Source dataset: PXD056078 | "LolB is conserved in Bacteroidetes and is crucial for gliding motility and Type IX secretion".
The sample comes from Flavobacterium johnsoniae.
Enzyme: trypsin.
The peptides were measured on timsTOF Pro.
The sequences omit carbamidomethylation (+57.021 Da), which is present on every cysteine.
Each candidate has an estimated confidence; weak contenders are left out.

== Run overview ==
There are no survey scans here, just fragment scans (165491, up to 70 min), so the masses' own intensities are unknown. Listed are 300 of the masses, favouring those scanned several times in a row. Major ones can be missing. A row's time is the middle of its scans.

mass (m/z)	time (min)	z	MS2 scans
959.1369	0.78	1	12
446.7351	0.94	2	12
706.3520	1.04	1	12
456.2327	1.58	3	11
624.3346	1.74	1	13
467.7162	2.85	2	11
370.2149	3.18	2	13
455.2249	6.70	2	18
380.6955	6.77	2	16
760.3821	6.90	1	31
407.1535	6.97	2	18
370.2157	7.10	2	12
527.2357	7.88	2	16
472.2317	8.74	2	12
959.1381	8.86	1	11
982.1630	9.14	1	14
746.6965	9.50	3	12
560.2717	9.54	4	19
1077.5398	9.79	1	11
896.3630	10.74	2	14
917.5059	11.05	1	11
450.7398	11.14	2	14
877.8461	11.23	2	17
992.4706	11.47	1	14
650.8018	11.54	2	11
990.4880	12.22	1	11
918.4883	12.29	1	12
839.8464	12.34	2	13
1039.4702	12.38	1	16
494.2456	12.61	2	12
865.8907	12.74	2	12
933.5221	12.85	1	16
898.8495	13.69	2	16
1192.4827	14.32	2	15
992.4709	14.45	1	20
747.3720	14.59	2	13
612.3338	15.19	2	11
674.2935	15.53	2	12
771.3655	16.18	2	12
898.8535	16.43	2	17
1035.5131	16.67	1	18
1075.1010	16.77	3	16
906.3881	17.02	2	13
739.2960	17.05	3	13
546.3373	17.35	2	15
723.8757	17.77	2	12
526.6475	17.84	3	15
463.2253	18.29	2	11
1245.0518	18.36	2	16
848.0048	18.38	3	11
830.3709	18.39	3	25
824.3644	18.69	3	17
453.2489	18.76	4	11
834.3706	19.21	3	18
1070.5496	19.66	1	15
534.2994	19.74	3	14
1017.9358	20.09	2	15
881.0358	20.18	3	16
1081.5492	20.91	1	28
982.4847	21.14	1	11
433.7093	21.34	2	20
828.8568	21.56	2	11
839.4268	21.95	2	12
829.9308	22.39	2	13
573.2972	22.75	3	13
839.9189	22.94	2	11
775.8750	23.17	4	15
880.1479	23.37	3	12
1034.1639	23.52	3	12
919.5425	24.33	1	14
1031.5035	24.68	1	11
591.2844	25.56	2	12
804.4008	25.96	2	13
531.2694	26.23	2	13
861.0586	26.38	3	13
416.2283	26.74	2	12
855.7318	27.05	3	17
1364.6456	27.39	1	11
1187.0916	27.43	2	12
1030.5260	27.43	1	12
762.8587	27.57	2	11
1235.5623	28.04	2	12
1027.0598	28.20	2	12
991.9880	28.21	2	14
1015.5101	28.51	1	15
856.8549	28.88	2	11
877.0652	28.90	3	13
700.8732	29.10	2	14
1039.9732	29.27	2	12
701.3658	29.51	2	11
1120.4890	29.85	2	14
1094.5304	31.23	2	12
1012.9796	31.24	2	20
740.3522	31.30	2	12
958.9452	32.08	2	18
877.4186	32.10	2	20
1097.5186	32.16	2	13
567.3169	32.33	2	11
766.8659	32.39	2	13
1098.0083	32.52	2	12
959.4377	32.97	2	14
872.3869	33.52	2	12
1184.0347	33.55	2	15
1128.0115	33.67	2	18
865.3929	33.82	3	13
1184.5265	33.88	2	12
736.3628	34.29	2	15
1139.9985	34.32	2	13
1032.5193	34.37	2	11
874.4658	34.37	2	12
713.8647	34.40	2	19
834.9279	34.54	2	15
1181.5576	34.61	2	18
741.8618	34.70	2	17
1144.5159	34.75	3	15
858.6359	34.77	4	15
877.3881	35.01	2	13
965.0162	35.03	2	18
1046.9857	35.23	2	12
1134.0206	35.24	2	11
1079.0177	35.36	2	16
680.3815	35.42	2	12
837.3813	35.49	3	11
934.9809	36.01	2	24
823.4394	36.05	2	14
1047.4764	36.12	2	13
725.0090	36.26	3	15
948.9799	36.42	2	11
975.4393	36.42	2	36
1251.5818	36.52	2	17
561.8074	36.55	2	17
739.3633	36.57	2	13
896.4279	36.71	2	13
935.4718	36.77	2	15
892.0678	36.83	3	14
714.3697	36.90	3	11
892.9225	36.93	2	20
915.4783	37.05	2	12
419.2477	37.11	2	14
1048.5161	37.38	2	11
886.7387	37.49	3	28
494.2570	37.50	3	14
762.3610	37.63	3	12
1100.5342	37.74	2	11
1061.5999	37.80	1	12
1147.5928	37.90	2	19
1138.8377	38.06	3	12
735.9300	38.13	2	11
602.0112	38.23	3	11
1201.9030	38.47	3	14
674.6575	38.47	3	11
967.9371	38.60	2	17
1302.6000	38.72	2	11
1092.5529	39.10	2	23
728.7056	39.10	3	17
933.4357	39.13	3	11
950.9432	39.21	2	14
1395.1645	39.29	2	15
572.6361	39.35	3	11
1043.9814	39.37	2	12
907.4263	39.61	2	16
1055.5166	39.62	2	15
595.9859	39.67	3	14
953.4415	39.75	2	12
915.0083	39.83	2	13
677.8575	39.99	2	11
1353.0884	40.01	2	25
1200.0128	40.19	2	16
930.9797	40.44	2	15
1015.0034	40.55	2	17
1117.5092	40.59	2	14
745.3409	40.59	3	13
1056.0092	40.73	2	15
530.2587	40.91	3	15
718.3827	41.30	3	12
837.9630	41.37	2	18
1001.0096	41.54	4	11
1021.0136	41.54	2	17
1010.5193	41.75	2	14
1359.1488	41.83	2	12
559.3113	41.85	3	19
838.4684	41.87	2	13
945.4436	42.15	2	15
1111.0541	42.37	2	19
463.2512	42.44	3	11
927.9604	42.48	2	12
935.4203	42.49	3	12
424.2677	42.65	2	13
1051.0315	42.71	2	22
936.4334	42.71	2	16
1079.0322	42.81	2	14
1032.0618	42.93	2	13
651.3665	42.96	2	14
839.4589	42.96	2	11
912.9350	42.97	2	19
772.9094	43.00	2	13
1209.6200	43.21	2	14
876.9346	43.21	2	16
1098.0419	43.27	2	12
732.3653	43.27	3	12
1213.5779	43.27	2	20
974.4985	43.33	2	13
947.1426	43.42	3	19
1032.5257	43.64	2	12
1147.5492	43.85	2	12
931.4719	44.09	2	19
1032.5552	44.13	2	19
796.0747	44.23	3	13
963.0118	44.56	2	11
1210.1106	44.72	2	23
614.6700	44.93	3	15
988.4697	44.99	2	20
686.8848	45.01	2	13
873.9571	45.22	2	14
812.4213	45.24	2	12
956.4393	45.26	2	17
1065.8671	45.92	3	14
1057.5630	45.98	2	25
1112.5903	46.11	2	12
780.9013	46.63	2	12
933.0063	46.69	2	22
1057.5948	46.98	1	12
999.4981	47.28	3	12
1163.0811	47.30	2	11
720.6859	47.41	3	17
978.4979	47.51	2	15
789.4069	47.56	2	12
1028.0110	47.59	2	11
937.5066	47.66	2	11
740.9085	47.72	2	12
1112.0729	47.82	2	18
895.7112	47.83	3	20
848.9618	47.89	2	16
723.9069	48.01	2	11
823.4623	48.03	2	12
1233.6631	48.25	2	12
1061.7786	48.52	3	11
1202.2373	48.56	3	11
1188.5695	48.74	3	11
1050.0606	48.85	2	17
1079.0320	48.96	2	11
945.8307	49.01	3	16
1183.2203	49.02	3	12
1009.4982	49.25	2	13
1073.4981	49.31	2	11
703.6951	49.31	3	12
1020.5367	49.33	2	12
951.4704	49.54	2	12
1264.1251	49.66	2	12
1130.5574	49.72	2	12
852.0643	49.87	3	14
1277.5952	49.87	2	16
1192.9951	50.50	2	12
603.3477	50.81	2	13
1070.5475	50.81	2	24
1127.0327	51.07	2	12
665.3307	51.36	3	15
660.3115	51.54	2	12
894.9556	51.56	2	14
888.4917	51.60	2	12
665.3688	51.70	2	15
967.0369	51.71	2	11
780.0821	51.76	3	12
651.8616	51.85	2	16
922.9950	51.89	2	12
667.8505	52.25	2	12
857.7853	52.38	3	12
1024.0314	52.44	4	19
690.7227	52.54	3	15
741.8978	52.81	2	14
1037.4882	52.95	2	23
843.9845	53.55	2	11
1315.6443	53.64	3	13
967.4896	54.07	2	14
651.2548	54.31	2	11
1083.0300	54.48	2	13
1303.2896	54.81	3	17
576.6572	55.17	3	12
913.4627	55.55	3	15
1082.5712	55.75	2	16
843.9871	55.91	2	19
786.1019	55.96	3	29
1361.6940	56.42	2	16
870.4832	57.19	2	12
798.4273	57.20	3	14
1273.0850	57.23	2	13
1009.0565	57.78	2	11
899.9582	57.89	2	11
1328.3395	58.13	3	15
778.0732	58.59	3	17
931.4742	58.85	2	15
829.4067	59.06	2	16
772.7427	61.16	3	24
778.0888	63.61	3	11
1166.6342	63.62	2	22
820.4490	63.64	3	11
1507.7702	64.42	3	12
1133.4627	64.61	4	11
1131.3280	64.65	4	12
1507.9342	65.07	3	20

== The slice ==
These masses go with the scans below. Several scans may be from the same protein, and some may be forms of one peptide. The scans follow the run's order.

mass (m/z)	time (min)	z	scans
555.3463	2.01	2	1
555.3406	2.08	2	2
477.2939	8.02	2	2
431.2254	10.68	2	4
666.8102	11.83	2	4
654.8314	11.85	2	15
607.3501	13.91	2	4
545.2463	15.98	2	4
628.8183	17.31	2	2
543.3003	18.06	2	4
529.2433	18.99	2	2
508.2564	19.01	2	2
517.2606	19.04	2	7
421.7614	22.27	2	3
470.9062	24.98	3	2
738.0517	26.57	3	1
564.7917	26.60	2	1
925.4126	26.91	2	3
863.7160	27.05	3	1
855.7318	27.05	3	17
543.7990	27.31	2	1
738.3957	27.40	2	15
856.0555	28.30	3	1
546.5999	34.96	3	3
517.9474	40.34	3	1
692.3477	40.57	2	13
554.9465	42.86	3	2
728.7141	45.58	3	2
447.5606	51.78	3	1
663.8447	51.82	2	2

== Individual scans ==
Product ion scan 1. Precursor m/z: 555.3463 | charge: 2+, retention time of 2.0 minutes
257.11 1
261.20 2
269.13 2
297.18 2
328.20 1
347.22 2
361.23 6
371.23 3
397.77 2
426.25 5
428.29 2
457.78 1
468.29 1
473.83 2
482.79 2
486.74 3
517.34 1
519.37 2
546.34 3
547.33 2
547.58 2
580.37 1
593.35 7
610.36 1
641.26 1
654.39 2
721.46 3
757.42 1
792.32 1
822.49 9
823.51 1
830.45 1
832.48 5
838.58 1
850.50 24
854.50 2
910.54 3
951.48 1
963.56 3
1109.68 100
Matched peaks: 517.34 (y4), 654.39 (y5), 854.50 (y7), 593.35 (b5), 297.18 (b5++), 721.46 (b6), 361.23 (b6++), 850.50 (b7), 963.56 (b8), 371.23 (y3-H2O), 468.29 (y8-H2O++), 832.48 (b7-H2O), 822.49 (a7), 546.34 (parent-H2O++), 1109.68 (parent)
First choice: RVTVHKEIK, probability 0.99
Protein: Large ribosomal subunit protein bL33 (rpmG, A5F9Z0)

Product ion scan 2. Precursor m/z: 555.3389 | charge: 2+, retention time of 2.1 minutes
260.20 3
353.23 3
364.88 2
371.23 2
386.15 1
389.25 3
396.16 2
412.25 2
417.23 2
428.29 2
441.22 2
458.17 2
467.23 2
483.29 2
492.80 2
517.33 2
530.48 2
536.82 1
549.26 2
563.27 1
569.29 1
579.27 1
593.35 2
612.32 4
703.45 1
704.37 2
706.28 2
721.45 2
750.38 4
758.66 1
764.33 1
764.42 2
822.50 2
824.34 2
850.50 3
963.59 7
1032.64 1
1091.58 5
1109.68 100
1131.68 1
Same precursor as scan 1 and at about the same time. Shared peaks include that scan's b5, b6, b7 and y4.
Matched peaks: 260.20 (y2), 389.25 (y3), 517.33 (y4), 593.35 (b5), 721.45 (b6), 850.50 (b7), 963.59 (b8), 371.23 (y3-H2O), 703.45 (b6-H2O), 417.23 (b7-NH3++), 822.50 (a7), 1109.68 (parent)
First choice: RVTVHKEIK, probability 0.90
Protein: Large ribosomal subunit protein bL33 (rpmG, A5F9Z0)

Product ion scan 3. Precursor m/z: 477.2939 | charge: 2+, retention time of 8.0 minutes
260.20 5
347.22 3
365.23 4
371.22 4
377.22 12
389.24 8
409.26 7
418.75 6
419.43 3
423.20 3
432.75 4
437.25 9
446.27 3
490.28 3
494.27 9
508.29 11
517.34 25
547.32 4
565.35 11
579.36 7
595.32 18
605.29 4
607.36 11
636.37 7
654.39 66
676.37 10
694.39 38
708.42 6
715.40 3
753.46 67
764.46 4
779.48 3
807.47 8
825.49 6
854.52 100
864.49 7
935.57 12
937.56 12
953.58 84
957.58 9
Compared with scan 2, the neutral mass is about 156.09 Da lighter. Recurring here: scan 2's y2, y3 and y4. Shifted by that mass: scan 2's b5 to 437.25 (b4 here), b6 to 565.35 (b5 here).
Matched peaks: 260.20 (y2), 389.24 (y3), 517.34 (y4), 654.39 (y5), 753.46 (y6), 437.25 (b4), 565.35 (b5), 694.39 (b6), 807.47 (b7), 418.75 (y7-H2O++), 676.37 (b6-H2O), 409.26 (a4), 779.48 (a7), 953.58 (parent), 365.23 (internal VHK), 494.27 (internal VHKE), 508.29 (internal HKEI)
First choice: VTVHKEIK, probability 0.99
Protein: Large ribosomal subunit protein bL33 (rpmG, A5F9Z0)

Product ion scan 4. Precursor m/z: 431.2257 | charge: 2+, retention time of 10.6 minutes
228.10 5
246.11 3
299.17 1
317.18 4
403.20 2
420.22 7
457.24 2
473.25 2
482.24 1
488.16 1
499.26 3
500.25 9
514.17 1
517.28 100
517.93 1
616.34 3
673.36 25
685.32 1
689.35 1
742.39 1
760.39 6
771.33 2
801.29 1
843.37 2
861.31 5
Matched peaks: 420.22 (y4), 517.28 (y5), 616.34 (y6), 673.36 (y7), 760.39 (y8), 246.11 (b3), 403.20 (y4-NH3), 499.26 (y5-H2O), 500.25 (y5-NH3), 742.39 (y8-H2O), 228.10 (b3-H2O)
First choice: TSGVPGTSR, probability 0.99
Protein: Large ribosomal subunit protein bL33 (rpmG, A5F9Z0)

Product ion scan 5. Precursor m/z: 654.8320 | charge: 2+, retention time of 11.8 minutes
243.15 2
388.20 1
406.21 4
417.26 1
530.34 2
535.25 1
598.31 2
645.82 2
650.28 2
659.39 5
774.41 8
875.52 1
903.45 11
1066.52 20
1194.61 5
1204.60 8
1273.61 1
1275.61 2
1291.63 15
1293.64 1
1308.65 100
Matched peaks: 417.26 (y3), 530.34 (y4), 659.39 (y5), 774.41 (y6), 903.45 (y7), 1066.52 (y8), 1194.61 (y9), 243.15 (b2), 406.21 (b3), 535.25 (b4), 650.28 (b5), 388.20 (b3-H2O), 645.82 (parent-H2O++), 1308.65 (parent)
First choice: NKYEDEINKR, probability 0.99
Protein: Keratin, type II cytoskeletal 1 (KRT1, P04264, Homo sapiens) (or a close relative), a common contaminant

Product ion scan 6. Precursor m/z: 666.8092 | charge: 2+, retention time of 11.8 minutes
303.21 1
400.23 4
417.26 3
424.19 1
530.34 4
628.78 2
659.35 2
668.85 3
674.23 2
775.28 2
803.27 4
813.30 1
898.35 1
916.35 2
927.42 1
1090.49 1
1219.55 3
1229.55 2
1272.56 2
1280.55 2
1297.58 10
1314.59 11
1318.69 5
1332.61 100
Matched peaks: 303.21 (y2), 417.26 (y3), 530.34 (y4), 927.42 (y7), 1090.49 (y8), 674.23 (b5), 803.27 (b6), 916.35 (b7), 400.23 (y3-NH3), 898.35 (b7-H2O), 775.28 (a6), 1332.61 (parent)
First choice: NKYEDEINKR and an aluminium ion in place of three protons (+23.958 Da), position not fixed by the fragments, probability 0.40
Protein: Keratin, type II cytoskeletal 1 (KRT1, P04264, Homo sapiens) (or a close relative), a common contaminant, if the peptide is right

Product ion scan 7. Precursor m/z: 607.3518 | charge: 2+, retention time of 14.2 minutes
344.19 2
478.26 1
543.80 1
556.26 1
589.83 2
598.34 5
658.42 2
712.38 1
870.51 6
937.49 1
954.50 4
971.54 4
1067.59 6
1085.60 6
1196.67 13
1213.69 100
Matched peaks: 658.42 (y5), 870.51 (y7), 971.54 (y8), 1085.60 (y9), 344.19 (b3), 712.38 (b6), 954.50 (b8), 1067.59 (b9), 598.34 (parent-H2O++), 1213.69 (parent)
First choice: KNTPDRLEIK, probability 0.99
Protein: Large ribosomal subunit protein bL33 (rpmG, A5F9Z0)

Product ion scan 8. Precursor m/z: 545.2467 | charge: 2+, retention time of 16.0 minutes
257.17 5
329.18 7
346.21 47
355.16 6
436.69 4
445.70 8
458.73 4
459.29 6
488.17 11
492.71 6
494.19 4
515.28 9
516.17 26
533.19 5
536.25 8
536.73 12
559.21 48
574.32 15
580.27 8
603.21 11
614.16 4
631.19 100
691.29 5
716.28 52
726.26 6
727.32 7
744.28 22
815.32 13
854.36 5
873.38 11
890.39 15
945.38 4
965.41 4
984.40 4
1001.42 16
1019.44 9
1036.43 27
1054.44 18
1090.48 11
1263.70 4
Matched peaks: 346.21 (y3), 459.29 (y4), 574.32 (y5), 727.32 (y6), 890.39 (y7), 445.70 (y7++), 516.17 (b4), 631.19 (b5), 744.28 (b6), 815.32 (b7), 329.18 (y3-NH3), 355.16 (y6-H2O++), 436.69 (y7-H2O++), 1001.42 (y8-NH3), 614.16 (b5-NH3), 726.26 (b6-H2O), 488.17 (a4), 716.28 (a6), 536.25 (parent-H2O++), 536.73 (parent-NH3++)
First choice: AQYEDIAQK with an aluminium ion in place of three protons (+23.958 Da) (unlocalised), probability 0.90
Protein: Keratin, type II cytoskeletal 1 (KRT1, P04264, Homo sapiens) (or a close relative), a common contaminant

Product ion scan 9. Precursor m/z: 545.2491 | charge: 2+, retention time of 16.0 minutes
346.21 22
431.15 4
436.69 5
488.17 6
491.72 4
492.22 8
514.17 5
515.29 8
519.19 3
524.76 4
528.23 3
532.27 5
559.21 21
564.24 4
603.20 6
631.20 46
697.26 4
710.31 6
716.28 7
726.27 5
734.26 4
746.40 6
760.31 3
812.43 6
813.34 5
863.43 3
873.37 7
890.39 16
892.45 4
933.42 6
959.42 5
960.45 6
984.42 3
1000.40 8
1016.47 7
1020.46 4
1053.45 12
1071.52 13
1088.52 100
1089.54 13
Matched peaks: none made
First choice: not identified

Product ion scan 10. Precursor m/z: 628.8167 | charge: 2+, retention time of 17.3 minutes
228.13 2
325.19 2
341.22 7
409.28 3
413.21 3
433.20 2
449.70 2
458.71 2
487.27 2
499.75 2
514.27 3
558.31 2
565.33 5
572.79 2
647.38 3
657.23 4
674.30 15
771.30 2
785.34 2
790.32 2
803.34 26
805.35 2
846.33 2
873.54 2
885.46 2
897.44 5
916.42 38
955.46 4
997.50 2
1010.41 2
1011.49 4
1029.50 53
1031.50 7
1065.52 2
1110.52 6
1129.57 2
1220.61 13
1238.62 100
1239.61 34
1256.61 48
Matched peaks: 413.21 (y3), 514.27 (y4), 674.30 (y5), 803.34 (y6), 916.42 (y7), 458.71 (y7++), 1029.50 (y8), 228.13 (b2), 341.22 (b3), 1110.52 (b9), 449.70 (y7-H2O++), 1011.49 (y8-H2O), 565.33 (b5-H2O), 955.46 (b8-H2O)
First choice: QVILECTEHK, probability 0.99
Protein: Large ribosomal subunit protein bL33 (rpmG, A5F9Z0)

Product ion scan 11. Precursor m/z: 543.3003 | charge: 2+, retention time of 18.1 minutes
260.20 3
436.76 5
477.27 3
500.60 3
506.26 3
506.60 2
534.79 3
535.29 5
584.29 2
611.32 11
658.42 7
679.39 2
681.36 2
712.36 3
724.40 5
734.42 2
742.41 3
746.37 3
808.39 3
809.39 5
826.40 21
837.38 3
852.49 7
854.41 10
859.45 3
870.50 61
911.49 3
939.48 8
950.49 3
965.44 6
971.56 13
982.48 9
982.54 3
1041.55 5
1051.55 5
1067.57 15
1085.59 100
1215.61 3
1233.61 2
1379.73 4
Against scan 7, the neutral mass is about 128.10 Da lighter. Shared peaks include that scan's y5, y7 and y8. Shifted by that mass: that scan's b8 to 826.40 (b7 here), b9 to 939.48 (b8 here).
Matched peaks: 260.20 (y2), 658.42 (y5), 870.50 (y7), 971.56 (y8), 826.40 (b7), 939.48 (b8), 852.49 (y7-H2O), 477.27 (y8-H2O++), 808.39 (b7-H2O), 809.39 (b7-NH3), 911.49 (a8), 534.79 (parent-NH3++), 1085.59 (parent), 611.32 (internal PDRLE), 724.40 (internal PDRLEI)
First choice: NTPDRLEIK, probability 0.99
Protein: Large ribosomal subunit protein bL33 (rpmG, A5F9Z0)

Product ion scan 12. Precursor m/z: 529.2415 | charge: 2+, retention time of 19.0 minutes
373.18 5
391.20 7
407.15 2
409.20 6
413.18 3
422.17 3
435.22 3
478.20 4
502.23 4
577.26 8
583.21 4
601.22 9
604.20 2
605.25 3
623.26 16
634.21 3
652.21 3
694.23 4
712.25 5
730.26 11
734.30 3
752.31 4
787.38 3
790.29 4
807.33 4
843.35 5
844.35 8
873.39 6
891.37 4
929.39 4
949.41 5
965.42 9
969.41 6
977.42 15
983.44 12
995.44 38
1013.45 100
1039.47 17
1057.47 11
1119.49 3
Matched peaks: 391.20 (y3), 601.22 (y5), 730.26 (y6), 843.35 (y7), 422.17 (y7++), 373.18 (y3-H2O), 583.21 (y5-H2O), 712.25 (y6-H2O)
First choice: TLLEGEESR, carrying an aluminium ion in place of three protons (+23.958 Da) at an undetermined site, probability 0.40
Protein: Keratin, type II cytoskeletal 1 (KRT1, P04264, Homo sapiens) (or a close relative), a common contaminant, if the peptide is right

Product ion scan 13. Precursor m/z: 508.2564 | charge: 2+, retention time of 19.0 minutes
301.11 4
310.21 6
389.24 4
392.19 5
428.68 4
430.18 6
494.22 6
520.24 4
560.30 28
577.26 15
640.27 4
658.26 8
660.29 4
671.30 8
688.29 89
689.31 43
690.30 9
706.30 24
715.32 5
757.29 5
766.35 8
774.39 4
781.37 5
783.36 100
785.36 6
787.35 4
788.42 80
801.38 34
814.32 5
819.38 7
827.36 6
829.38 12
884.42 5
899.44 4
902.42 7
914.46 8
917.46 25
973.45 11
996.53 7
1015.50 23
Matched peaks: none made
First choice: no confident match

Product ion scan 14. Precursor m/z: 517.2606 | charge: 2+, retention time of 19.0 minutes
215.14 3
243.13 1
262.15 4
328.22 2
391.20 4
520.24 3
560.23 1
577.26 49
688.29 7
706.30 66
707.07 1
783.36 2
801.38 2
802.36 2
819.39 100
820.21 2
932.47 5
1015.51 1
Matched peaks: 262.15 (y2), 391.20 (y3), 520.24 (y4), 577.26 (y5), 706.30 (y6), 819.39 (y7), 932.47 (y8), 215.14 (b2), 328.22 (b3), 560.23 (y5-NH3), 688.29 (y6-H2O), 801.38 (y7-H2O), 802.36 (y7-NH3), 243.13 (internal LE)
First choice: TLLEGEESR, probability 0.99
Protein: Keratin, type II cytoskeletal 1 (KRT1, P04264, Homo sapiens) (or a close relative), a common contaminant

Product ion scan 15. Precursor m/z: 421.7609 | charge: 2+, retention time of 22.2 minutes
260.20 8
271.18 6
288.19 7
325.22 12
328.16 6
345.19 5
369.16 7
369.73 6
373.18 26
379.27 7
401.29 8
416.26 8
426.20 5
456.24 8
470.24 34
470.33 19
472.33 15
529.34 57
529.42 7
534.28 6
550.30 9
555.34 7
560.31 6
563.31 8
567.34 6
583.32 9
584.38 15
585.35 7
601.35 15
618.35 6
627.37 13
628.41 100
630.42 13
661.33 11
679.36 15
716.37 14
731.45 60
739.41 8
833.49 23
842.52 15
Matched peaks: none made
First choice: no reliable match

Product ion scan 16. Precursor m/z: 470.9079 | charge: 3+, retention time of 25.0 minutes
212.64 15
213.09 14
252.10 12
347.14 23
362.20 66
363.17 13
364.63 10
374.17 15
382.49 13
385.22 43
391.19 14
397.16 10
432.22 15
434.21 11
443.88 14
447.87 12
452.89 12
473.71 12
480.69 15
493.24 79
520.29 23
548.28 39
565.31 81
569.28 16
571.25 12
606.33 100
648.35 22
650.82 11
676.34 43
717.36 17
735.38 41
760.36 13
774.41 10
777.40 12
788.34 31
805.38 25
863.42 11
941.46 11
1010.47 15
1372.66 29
Matched peaks: 362.20 (y3), 493.24 (y4), 606.33 (y5), 735.38 (y6), 863.42 (y7), 432.22 (y7++), 385.22 (b3), 548.28 (b4), 676.34 (b5), 805.38 (b6), 717.36 (y6-H2O), 788.34 (b6-NH3), 520.29 (a4), 648.35 (a5), 347.14 (internal MNT), 374.17 (internal ELM)
First choice: LRDYQELMNTK, probability 0.99
Protein: Keratin, type II cytoskeletal 1 (KRT1, P04264, Homo sapiens) (or a close relative), a common contaminant

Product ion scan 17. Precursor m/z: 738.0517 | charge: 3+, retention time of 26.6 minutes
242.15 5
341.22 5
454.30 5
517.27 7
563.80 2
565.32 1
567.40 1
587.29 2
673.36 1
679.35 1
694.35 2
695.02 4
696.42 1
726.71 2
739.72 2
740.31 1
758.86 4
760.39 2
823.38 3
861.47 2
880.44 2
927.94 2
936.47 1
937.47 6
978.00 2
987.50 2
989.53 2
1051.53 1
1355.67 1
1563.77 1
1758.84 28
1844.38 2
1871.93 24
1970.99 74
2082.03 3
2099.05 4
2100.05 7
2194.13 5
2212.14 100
Relative to scan 10, the neutral mass is about 955.51 Da heavier. Moved by the same mass, divided by the ion's charge: that scan's y6 to 1758.84 (y16 here), y7 to 1871.93 (y17 here), y7++ to 936.47 (y17++ here).
Matched peaks: 517.27 (y5), 673.36 (y7), 760.39 (y8), 989.53 (y10), 563.80 (y11++), 758.86 (y14++), 823.38 (y15++), 1758.84 (y16), 1871.93 (y17), 936.47 (y17++), 1970.99 (y18), 2099.05 (y19), 242.15 (b2), 341.22 (b3), 454.30 (b4), 567.40 (b5), 696.42 (b6), 927.94 (y17-NH3++), 2082.03 (y19-NH3), 2212.14 (parent), 2100.05 (y19 isotope)
First choice: IQVILECTEHKTSGVPGTSR, probability 0.99
Protein: Large ribosomal subunit protein bL33 (rpmG, A5F9Z0)

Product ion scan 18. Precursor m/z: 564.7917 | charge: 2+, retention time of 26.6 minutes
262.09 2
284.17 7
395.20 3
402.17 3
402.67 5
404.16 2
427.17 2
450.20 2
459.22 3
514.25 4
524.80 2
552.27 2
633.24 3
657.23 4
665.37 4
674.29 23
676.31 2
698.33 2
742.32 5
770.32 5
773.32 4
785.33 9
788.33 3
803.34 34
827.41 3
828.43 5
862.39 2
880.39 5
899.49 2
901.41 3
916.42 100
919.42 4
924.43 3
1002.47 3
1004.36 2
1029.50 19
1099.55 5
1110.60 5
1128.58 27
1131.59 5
Compared with scan 10, this peptide measures about 128.05 Da lighter. Recurring here: that scan's y5, y6, y7 and y8.
Matched peaks: 284.17 (y2), 674.29 (y5), 803.34 (y6), 402.17 (y6++), 916.42 (y7), 1029.50 (y8), 395.20 (y3-H2O), 785.33 (y6-H2O), 450.20 (y7-NH3++), 1128.58 (parent), 262.09 (internal CT)
First choice: VILECTEHK, probability 0.99
Protein: Large ribosomal subunit protein bL33 (rpmG, A5F9Z0)

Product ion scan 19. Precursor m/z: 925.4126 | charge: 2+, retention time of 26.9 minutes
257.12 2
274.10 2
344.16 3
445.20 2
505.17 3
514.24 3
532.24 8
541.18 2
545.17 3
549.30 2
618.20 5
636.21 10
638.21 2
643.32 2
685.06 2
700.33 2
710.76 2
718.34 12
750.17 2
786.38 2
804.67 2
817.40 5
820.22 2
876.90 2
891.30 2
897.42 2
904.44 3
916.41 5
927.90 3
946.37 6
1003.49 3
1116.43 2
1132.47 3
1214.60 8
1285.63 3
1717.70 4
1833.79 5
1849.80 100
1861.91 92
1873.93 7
Matched peaks: 344.16 (y3), 445.20 (y4), 532.24 (y5), 718.34 (y7), 817.40 (y8), 904.44 (y9), 1003.49 (y10), 1214.60 (y12), 1285.63 (y13), 643.32 (y13++), 636.21 (b6), 946.37 (b9), 1132.47 (b11), 700.33 (y7-H2O), 618.20 (b6-H2O), 916.41 (parent-H2O++), 1849.80 (parent), 274.10 (internal SGE)
First choice: MSGECAPNVSVSVSTSHT, probability 0.99
Protein: Keratin, type II cytoskeletal 1 (KRT1, P04264, Homo sapiens) (or a close relative), a common contaminant

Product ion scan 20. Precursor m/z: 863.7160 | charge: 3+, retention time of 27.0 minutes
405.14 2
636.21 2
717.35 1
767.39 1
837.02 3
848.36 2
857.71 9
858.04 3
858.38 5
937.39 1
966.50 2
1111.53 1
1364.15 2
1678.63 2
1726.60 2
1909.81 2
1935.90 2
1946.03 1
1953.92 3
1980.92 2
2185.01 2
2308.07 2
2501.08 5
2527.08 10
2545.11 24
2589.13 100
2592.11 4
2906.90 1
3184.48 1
Matched peaks: none made
First choice: none found

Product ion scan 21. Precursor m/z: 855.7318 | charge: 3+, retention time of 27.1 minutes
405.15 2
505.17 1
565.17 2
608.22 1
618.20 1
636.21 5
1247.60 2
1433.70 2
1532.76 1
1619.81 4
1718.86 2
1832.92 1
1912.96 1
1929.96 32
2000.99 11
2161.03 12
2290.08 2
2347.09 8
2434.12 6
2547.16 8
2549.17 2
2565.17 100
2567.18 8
Against scan 19, this peptide measures about 715.36 Da heavier. Recurring here: that scan's b6. Moved by the same mass: scan 19's y5 to 1247.60 (y13 here), y7 to 1433.70 (y15 here), y8 to 1532.76 (y16 here), y9 to 1619.81 (y17 here), y10 to 1718.86 (y18 here).
Matched peaks: 1247.60 (y13), 1433.70 (y15), 1532.76 (y16), 1619.81 (y17), 1718.86 (y18), 1832.92 (y19), 1929.96 (y20), 2000.99 (y21), 2161.03 (y22), 2290.08 (y23), 2347.09 (y24), 2434.12 (y25), 405.15 (b4), 565.17 (b5), 636.21 (b6), 1912.96 (y20-NH3), 618.20 (b6-H2O), 608.22 (a6), 2565.17 (parent)
First choice: MSGECAPNVSVSVSTSHTTISGGGSR, probability 0.90
Protein: Keratin, type II cytoskeletal 1 (KRT1, P04264, Homo sapiens) (or a close relative), a common contaminant

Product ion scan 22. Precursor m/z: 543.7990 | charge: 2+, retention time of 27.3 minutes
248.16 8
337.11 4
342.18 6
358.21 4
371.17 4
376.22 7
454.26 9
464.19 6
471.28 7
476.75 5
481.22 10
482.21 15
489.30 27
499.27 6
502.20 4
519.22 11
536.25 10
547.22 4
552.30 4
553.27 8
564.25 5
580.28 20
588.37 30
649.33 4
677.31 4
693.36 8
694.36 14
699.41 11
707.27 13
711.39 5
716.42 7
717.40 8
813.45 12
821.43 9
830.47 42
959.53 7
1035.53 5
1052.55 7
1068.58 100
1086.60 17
Matched peaks: 248.16 (y2), 376.22 (y3), 489.30 (y4), 588.37 (y5), 716.42 (y6), 830.47 (y7), 371.17 (b3), 711.39 (b6), 358.21 (y3-H2O), 699.41 (y6-NH3), 813.45 (y7-NH3), 481.22 (b4-H2O), 580.28 (b5-H2O), 693.36 (b6-H2O), 694.36 (b6-NH3), 821.43 (b7-H2O), 1086.60 (parent), 342.18 (internal NQV)
First choice: QQNQVLQTK, probability 0.99
Protein: Keratin, type II cytoskeletal 1 (KRT1, P04264, Homo sapiens) (or a close relative), a common contaminant

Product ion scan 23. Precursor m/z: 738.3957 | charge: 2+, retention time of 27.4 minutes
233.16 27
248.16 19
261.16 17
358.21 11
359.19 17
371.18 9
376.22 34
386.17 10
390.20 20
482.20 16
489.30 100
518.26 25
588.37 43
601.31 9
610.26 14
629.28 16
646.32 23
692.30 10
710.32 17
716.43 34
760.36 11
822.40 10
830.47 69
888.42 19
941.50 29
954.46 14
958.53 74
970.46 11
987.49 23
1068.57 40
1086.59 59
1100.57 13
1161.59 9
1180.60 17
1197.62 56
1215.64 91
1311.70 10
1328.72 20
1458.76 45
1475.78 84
Compared with scan 22, this peptide measures about 389.19 Da heavier. The peaks in common include that scan's y2, y3, y4, y5, y6 and y7. Shifted by that mass: that scan's b3 to 760.36 (b6 here), b6 to 1100.57 (b9 here).
Matched peaks: 248.16 (y2), 376.22 (y3), 489.30 (y4), 588.37 (y5), 716.43 (y6), 830.47 (y7), 958.53 (y8), 1086.59 (y9), 1215.64 (y10), 1328.72 (y11), 261.16 (b2), 390.20 (b3), 518.26 (b4), 646.32 (b5), 760.36 (b6), 888.42 (b7), 987.49 (b8), 1100.57 (b9), 358.21 (y3-H2O), 359.19 (y3-NH3), 941.50 (y8-NH3), 1068.57 (y9-H2O), 1197.62 (y10-H2O), 1311.70 (y11-NH3), 970.46 (b8-NH3), 233.16 (a2), 1475.78 (parent), 386.17 (internal EQQ)
First choice: FLEQQNQVLQTK, probability 0.99
Protein: Keratin, type II cytoskeletal 1 (KRT1, P04264, Homo sapiens) (or a close relative), a common contaminant

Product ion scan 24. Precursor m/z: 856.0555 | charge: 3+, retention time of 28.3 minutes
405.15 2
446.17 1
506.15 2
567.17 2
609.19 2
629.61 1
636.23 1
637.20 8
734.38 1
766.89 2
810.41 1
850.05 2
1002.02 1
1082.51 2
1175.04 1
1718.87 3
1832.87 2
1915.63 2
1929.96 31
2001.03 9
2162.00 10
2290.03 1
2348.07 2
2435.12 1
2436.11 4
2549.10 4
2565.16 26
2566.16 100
Matched peaks: none made
First choice: no peptide assigned

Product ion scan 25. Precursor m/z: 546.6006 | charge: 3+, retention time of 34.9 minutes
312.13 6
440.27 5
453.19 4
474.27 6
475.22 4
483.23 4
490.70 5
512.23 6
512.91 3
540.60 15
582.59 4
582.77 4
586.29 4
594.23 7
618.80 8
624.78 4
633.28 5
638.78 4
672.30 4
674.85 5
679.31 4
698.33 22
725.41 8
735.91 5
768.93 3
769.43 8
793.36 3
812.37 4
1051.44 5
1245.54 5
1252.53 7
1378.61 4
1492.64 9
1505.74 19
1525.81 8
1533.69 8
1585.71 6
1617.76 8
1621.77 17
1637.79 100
Matched peaks: 474.27 (y4), 698.33 (y12++), 312.13 (b5++), 490.70 (b8++), 1051.44 (b9), 582.77 (b10++), 633.28 (y11-NH3++), 1378.61 (y12-NH3), 1505.74 (y13-H2O), 540.60 (parent-H2O+++), 1637.79 (parent)
First choice: NKLNDLEDALQQAK and a potassium ion in place of a proton (+37.956 Da), position not fixed by the fragments, probability 0.30
Protein: Keratin, type II cytoskeletal 1 (KRT1, P04264, Homo sapiens) (or a close relative), a common contaminant, if the peptide is right

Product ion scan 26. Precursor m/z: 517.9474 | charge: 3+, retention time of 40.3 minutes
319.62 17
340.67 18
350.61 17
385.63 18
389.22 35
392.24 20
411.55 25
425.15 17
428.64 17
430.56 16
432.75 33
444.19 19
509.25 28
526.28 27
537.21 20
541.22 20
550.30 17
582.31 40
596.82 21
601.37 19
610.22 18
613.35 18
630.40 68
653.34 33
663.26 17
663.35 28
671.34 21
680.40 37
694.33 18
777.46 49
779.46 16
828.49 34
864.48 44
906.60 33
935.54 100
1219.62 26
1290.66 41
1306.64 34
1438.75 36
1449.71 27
Matched peaks: 630.40 (y5), 777.46 (y6), 864.48 (y7), 432.75 (y7++), 935.54 (y8), 1438.75 (y12), 596.82 (y10-H2O++)
First choice: LNNQFASFIDKVR, probability 0.55
Protein: Keratin, type II cytoskeletal 1 (KRT1, P04264, Homo sapiens) (or a close relative), a common contaminant, if the peptide is right

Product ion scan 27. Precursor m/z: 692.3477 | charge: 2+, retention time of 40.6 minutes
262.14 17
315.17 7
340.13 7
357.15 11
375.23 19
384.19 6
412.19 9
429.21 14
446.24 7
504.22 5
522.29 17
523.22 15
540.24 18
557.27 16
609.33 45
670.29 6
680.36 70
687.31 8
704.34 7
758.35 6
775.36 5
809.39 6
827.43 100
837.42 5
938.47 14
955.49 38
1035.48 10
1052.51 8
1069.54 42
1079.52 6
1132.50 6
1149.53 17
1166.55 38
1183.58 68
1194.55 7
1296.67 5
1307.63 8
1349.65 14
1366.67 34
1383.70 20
Matched peaks: 262.14 (y2), 375.23 (y3), 522.29 (y4), 609.33 (y5), 680.36 (y6), 827.43 (y7), 955.49 (y8), 1069.54 (y9), 1183.58 (y10), 1296.67 (y11), 315.17 (b3), 429.21 (b4), 557.27 (b5), 704.34 (b6), 938.47 (y8-NH3), 1052.51 (y9-NH3), 1166.55 (y10-NH3), 412.19 (b4-NH3), 540.24 (b5-NH3), 687.31 (b6-NH3), 758.35 (b7-NH3), 1383.70 (parent), 357.15 (internal NNQ), 504.22 (internal NNQF)
First choice: SLNNQFASFIDK, probability 0.99
Protein: Keratin, type II cytoskeletal 1 (KRT1, P04264, Homo sapiens) (or a close relative), a common contaminant

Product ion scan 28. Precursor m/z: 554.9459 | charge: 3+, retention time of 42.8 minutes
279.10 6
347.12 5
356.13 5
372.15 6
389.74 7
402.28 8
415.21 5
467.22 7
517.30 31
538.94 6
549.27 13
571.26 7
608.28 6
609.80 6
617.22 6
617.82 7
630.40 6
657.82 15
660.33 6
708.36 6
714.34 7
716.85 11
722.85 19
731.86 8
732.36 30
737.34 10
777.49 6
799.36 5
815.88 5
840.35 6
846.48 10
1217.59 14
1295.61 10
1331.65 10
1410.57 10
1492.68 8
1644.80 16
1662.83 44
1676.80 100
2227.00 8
Matched peaks: none made
First choice: not identified

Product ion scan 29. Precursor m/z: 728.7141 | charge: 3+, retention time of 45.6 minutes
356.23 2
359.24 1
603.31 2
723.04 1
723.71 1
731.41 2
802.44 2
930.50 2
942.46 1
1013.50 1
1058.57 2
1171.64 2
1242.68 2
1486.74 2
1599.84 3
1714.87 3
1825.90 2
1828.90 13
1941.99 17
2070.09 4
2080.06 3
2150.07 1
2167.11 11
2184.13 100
Matched peaks: 359.24 (y3), 603.31 (y5), 731.41 (y6), 802.44 (y7), 930.50 (y8), 1058.57 (y9), 1171.64 (y10), 1242.68 (y11), 1486.74 (y13), 1599.84 (y14), 1714.87 (y15), 1828.90 (y16), 1941.99 (y17), 2070.09 (y18), 356.23 (b3), 942.46 (b8), 1013.50 (b9), 1825.90 (b16), 723.04 (parent-NH3+++), 2184.13 (parent)
First choice: NKLNDLEDALQQAKEDLAR, probability 0.99
Protein: Keratin, type II cytoskeletal 1 (KRT1, P04264, Homo sapiens) (or a close relative), a common contaminant

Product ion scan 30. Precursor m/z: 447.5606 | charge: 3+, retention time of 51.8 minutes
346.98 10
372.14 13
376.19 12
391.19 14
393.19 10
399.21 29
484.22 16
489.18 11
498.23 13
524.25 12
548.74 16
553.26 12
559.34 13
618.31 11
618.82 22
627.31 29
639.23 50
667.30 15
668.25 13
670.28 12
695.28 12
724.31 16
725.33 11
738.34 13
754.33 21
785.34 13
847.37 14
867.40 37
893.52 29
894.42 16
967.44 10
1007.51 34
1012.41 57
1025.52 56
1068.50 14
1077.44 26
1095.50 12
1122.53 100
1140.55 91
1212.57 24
Matched peaks: 484.22 (y4), 399.21 (y7++), 1025.52 (y9), 1140.55 (y10), 627.31 (y11++), 1095.50 (b10), 894.42 (y8-H2O), 1007.51 (y9-H2O), 1122.53 (y10-H2O), 618.31 (y11-H2O++), 618.82 (y11-NH3++)
First choice: SLDLDSIIAEVK + a potassium ion in place of a proton (+37.956 Da) (site open), probability 0.90
Protein: Keratin, type II cytoskeletal 1 (KRT1, P04264, Homo sapiens) (or a close relative), a common contaminant

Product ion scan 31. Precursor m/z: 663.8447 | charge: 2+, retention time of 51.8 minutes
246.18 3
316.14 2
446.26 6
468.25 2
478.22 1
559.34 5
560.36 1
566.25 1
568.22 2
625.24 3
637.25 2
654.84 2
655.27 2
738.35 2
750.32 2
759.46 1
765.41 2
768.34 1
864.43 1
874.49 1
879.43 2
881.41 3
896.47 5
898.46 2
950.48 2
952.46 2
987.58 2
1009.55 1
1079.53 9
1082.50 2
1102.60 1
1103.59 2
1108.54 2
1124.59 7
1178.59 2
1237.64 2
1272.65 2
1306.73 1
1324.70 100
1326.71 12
Matched peaks: 246.18 (y2), 446.26 (y4), 559.34 (y5), 759.46 (y7), 874.49 (y8), 987.58 (y9), 568.22 (b5), 768.34 (b7), 881.41 (b8), 952.46 (b9), 1108.54 (y10-H2O), 637.25 (b6-H2O), 750.32 (b7-H2O), 654.84 (parent-H2O++)
First choice: SLDLDSIIAEVK with an aluminium ion in place of three protons (+23.958 Da) (unlocalised), probability 0.90
Protein: Keratin, type II cytoskeletal 1 (KRT1, P04264, Homo sapiens) (or a close relative), a common contaminant

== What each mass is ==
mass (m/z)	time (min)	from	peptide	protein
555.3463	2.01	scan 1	RVTVHKEIK	rpmG
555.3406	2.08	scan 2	RVTVHKEIK	rpmG
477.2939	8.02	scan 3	VTVHKEIK	rpmG
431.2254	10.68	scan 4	TSGVPGTSR	rpmG
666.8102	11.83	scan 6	NKYEDEINKR with an aluminium ion in place of three protons (+23.958 Da); the site is not settled (only a guess)	KRT1 of Homo sapiens (or a close relative), a contaminant, if the peptide is right
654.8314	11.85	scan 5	NKYEDEINKR	KRT1 of Homo sapiens (or a close relative), a contaminant
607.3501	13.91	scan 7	KNTPDRLEIK	rpmG
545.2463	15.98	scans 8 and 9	AQYEDIAQK and an aluminium ion in place of three protons (+23.958 Da), position not fixed by the fragments	KRT1 of Homo sapiens (or a close relative), a contaminant
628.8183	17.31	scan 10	QVILECTEHK	rpmG
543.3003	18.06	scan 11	NTPDRLEIK	rpmG
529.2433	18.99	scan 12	TLLEGEESR with an aluminium ion in place of three protons (+23.958 Da) (unlocalised) (only a guess)	KRT1 of Homo sapiens (or a close relative), a contaminant, if the peptide is right
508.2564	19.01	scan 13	unknown	-
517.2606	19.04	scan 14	TLLEGEESR	KRT1 of Homo sapiens (or a close relative), a contaminant
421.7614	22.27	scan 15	unknown	-
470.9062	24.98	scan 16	LRDYQELMNTK	KRT1 of Homo sapiens (or a close relative), a contaminant
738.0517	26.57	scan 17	IQVILECTEHKTSGVPGTSR	rpmG
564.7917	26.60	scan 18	VILECTEHK	rpmG
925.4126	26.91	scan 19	MSGECAPNVSVSVSTSHT	KRT1 of Homo sapiens (or a close relative), a contaminant
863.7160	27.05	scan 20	unknown	-
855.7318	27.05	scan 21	MSGECAPNVSVSVSTSHTTISGGGSR	KRT1 of Homo sapiens (or a close relative), a contaminant
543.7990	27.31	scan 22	QQNQVLQTK	KRT1 of Homo sapiens (or a close relative), a contaminant
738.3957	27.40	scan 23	FLEQQNQVLQTK	KRT1 of Homo sapiens (or a close relative), a contaminant
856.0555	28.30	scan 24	unknown	-
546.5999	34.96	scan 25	NKLNDLEDALQQAK, carrying a potassium ion in place of a proton (+37.956 Da) at an undetermined site (only a guess)	KRT1 of Homo sapiens (or a close relative), a contaminant, if the peptide is right
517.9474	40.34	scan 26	LNNQFASFIDKVR (uncertain)	KRT1 of Homo sapiens (or a close relative), a contaminant, if the peptide is right
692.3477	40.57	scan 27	SLNNQFASFIDK	KRT1 of Homo sapiens (or a close relative), a contaminant
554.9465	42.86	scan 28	unknown	-
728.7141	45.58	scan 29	NKLNDLEDALQQAKEDLAR	KRT1 of Homo sapiens (or a close relative), a contaminant
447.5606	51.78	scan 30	SLDLDSIIAEVK and a potassium ion in place of a proton (+37.956 Da), position not fixed by the fragments	KRT1 of Homo sapiens (or a close relative), a contaminant
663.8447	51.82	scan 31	SLDLDSIIAEVK, carrying an aluminium ion in place of three protons (+23.958 Da) at an undetermined site	KRT1 of Homo sapiens (or a close relative), a contaminant

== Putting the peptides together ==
- Scans 1, 2, 3, 4, 7, 10, 11, 17 and 18: 8 peptides of Large ribosomal subunit protein bL33 (rpmG, A5F9Z0). These scans cover residues 8-27, 35-44 and 52-60 of its 60 residues.
- Scans 5, 8, 14, 16, 19, 21, 22, 23, 27, 29, 30 and 31: 11 peptides of Keratin, type II cytoskeletal 1 (KRT1, P04264, Homo sapiens), a common contaminant. These scans cover residues 186-197, 200-211, 268-277, 344-364, 442-460, 462-472 and 484-518 of its 644 residues. Scans 6, 12, 25 and 26 may belong here too.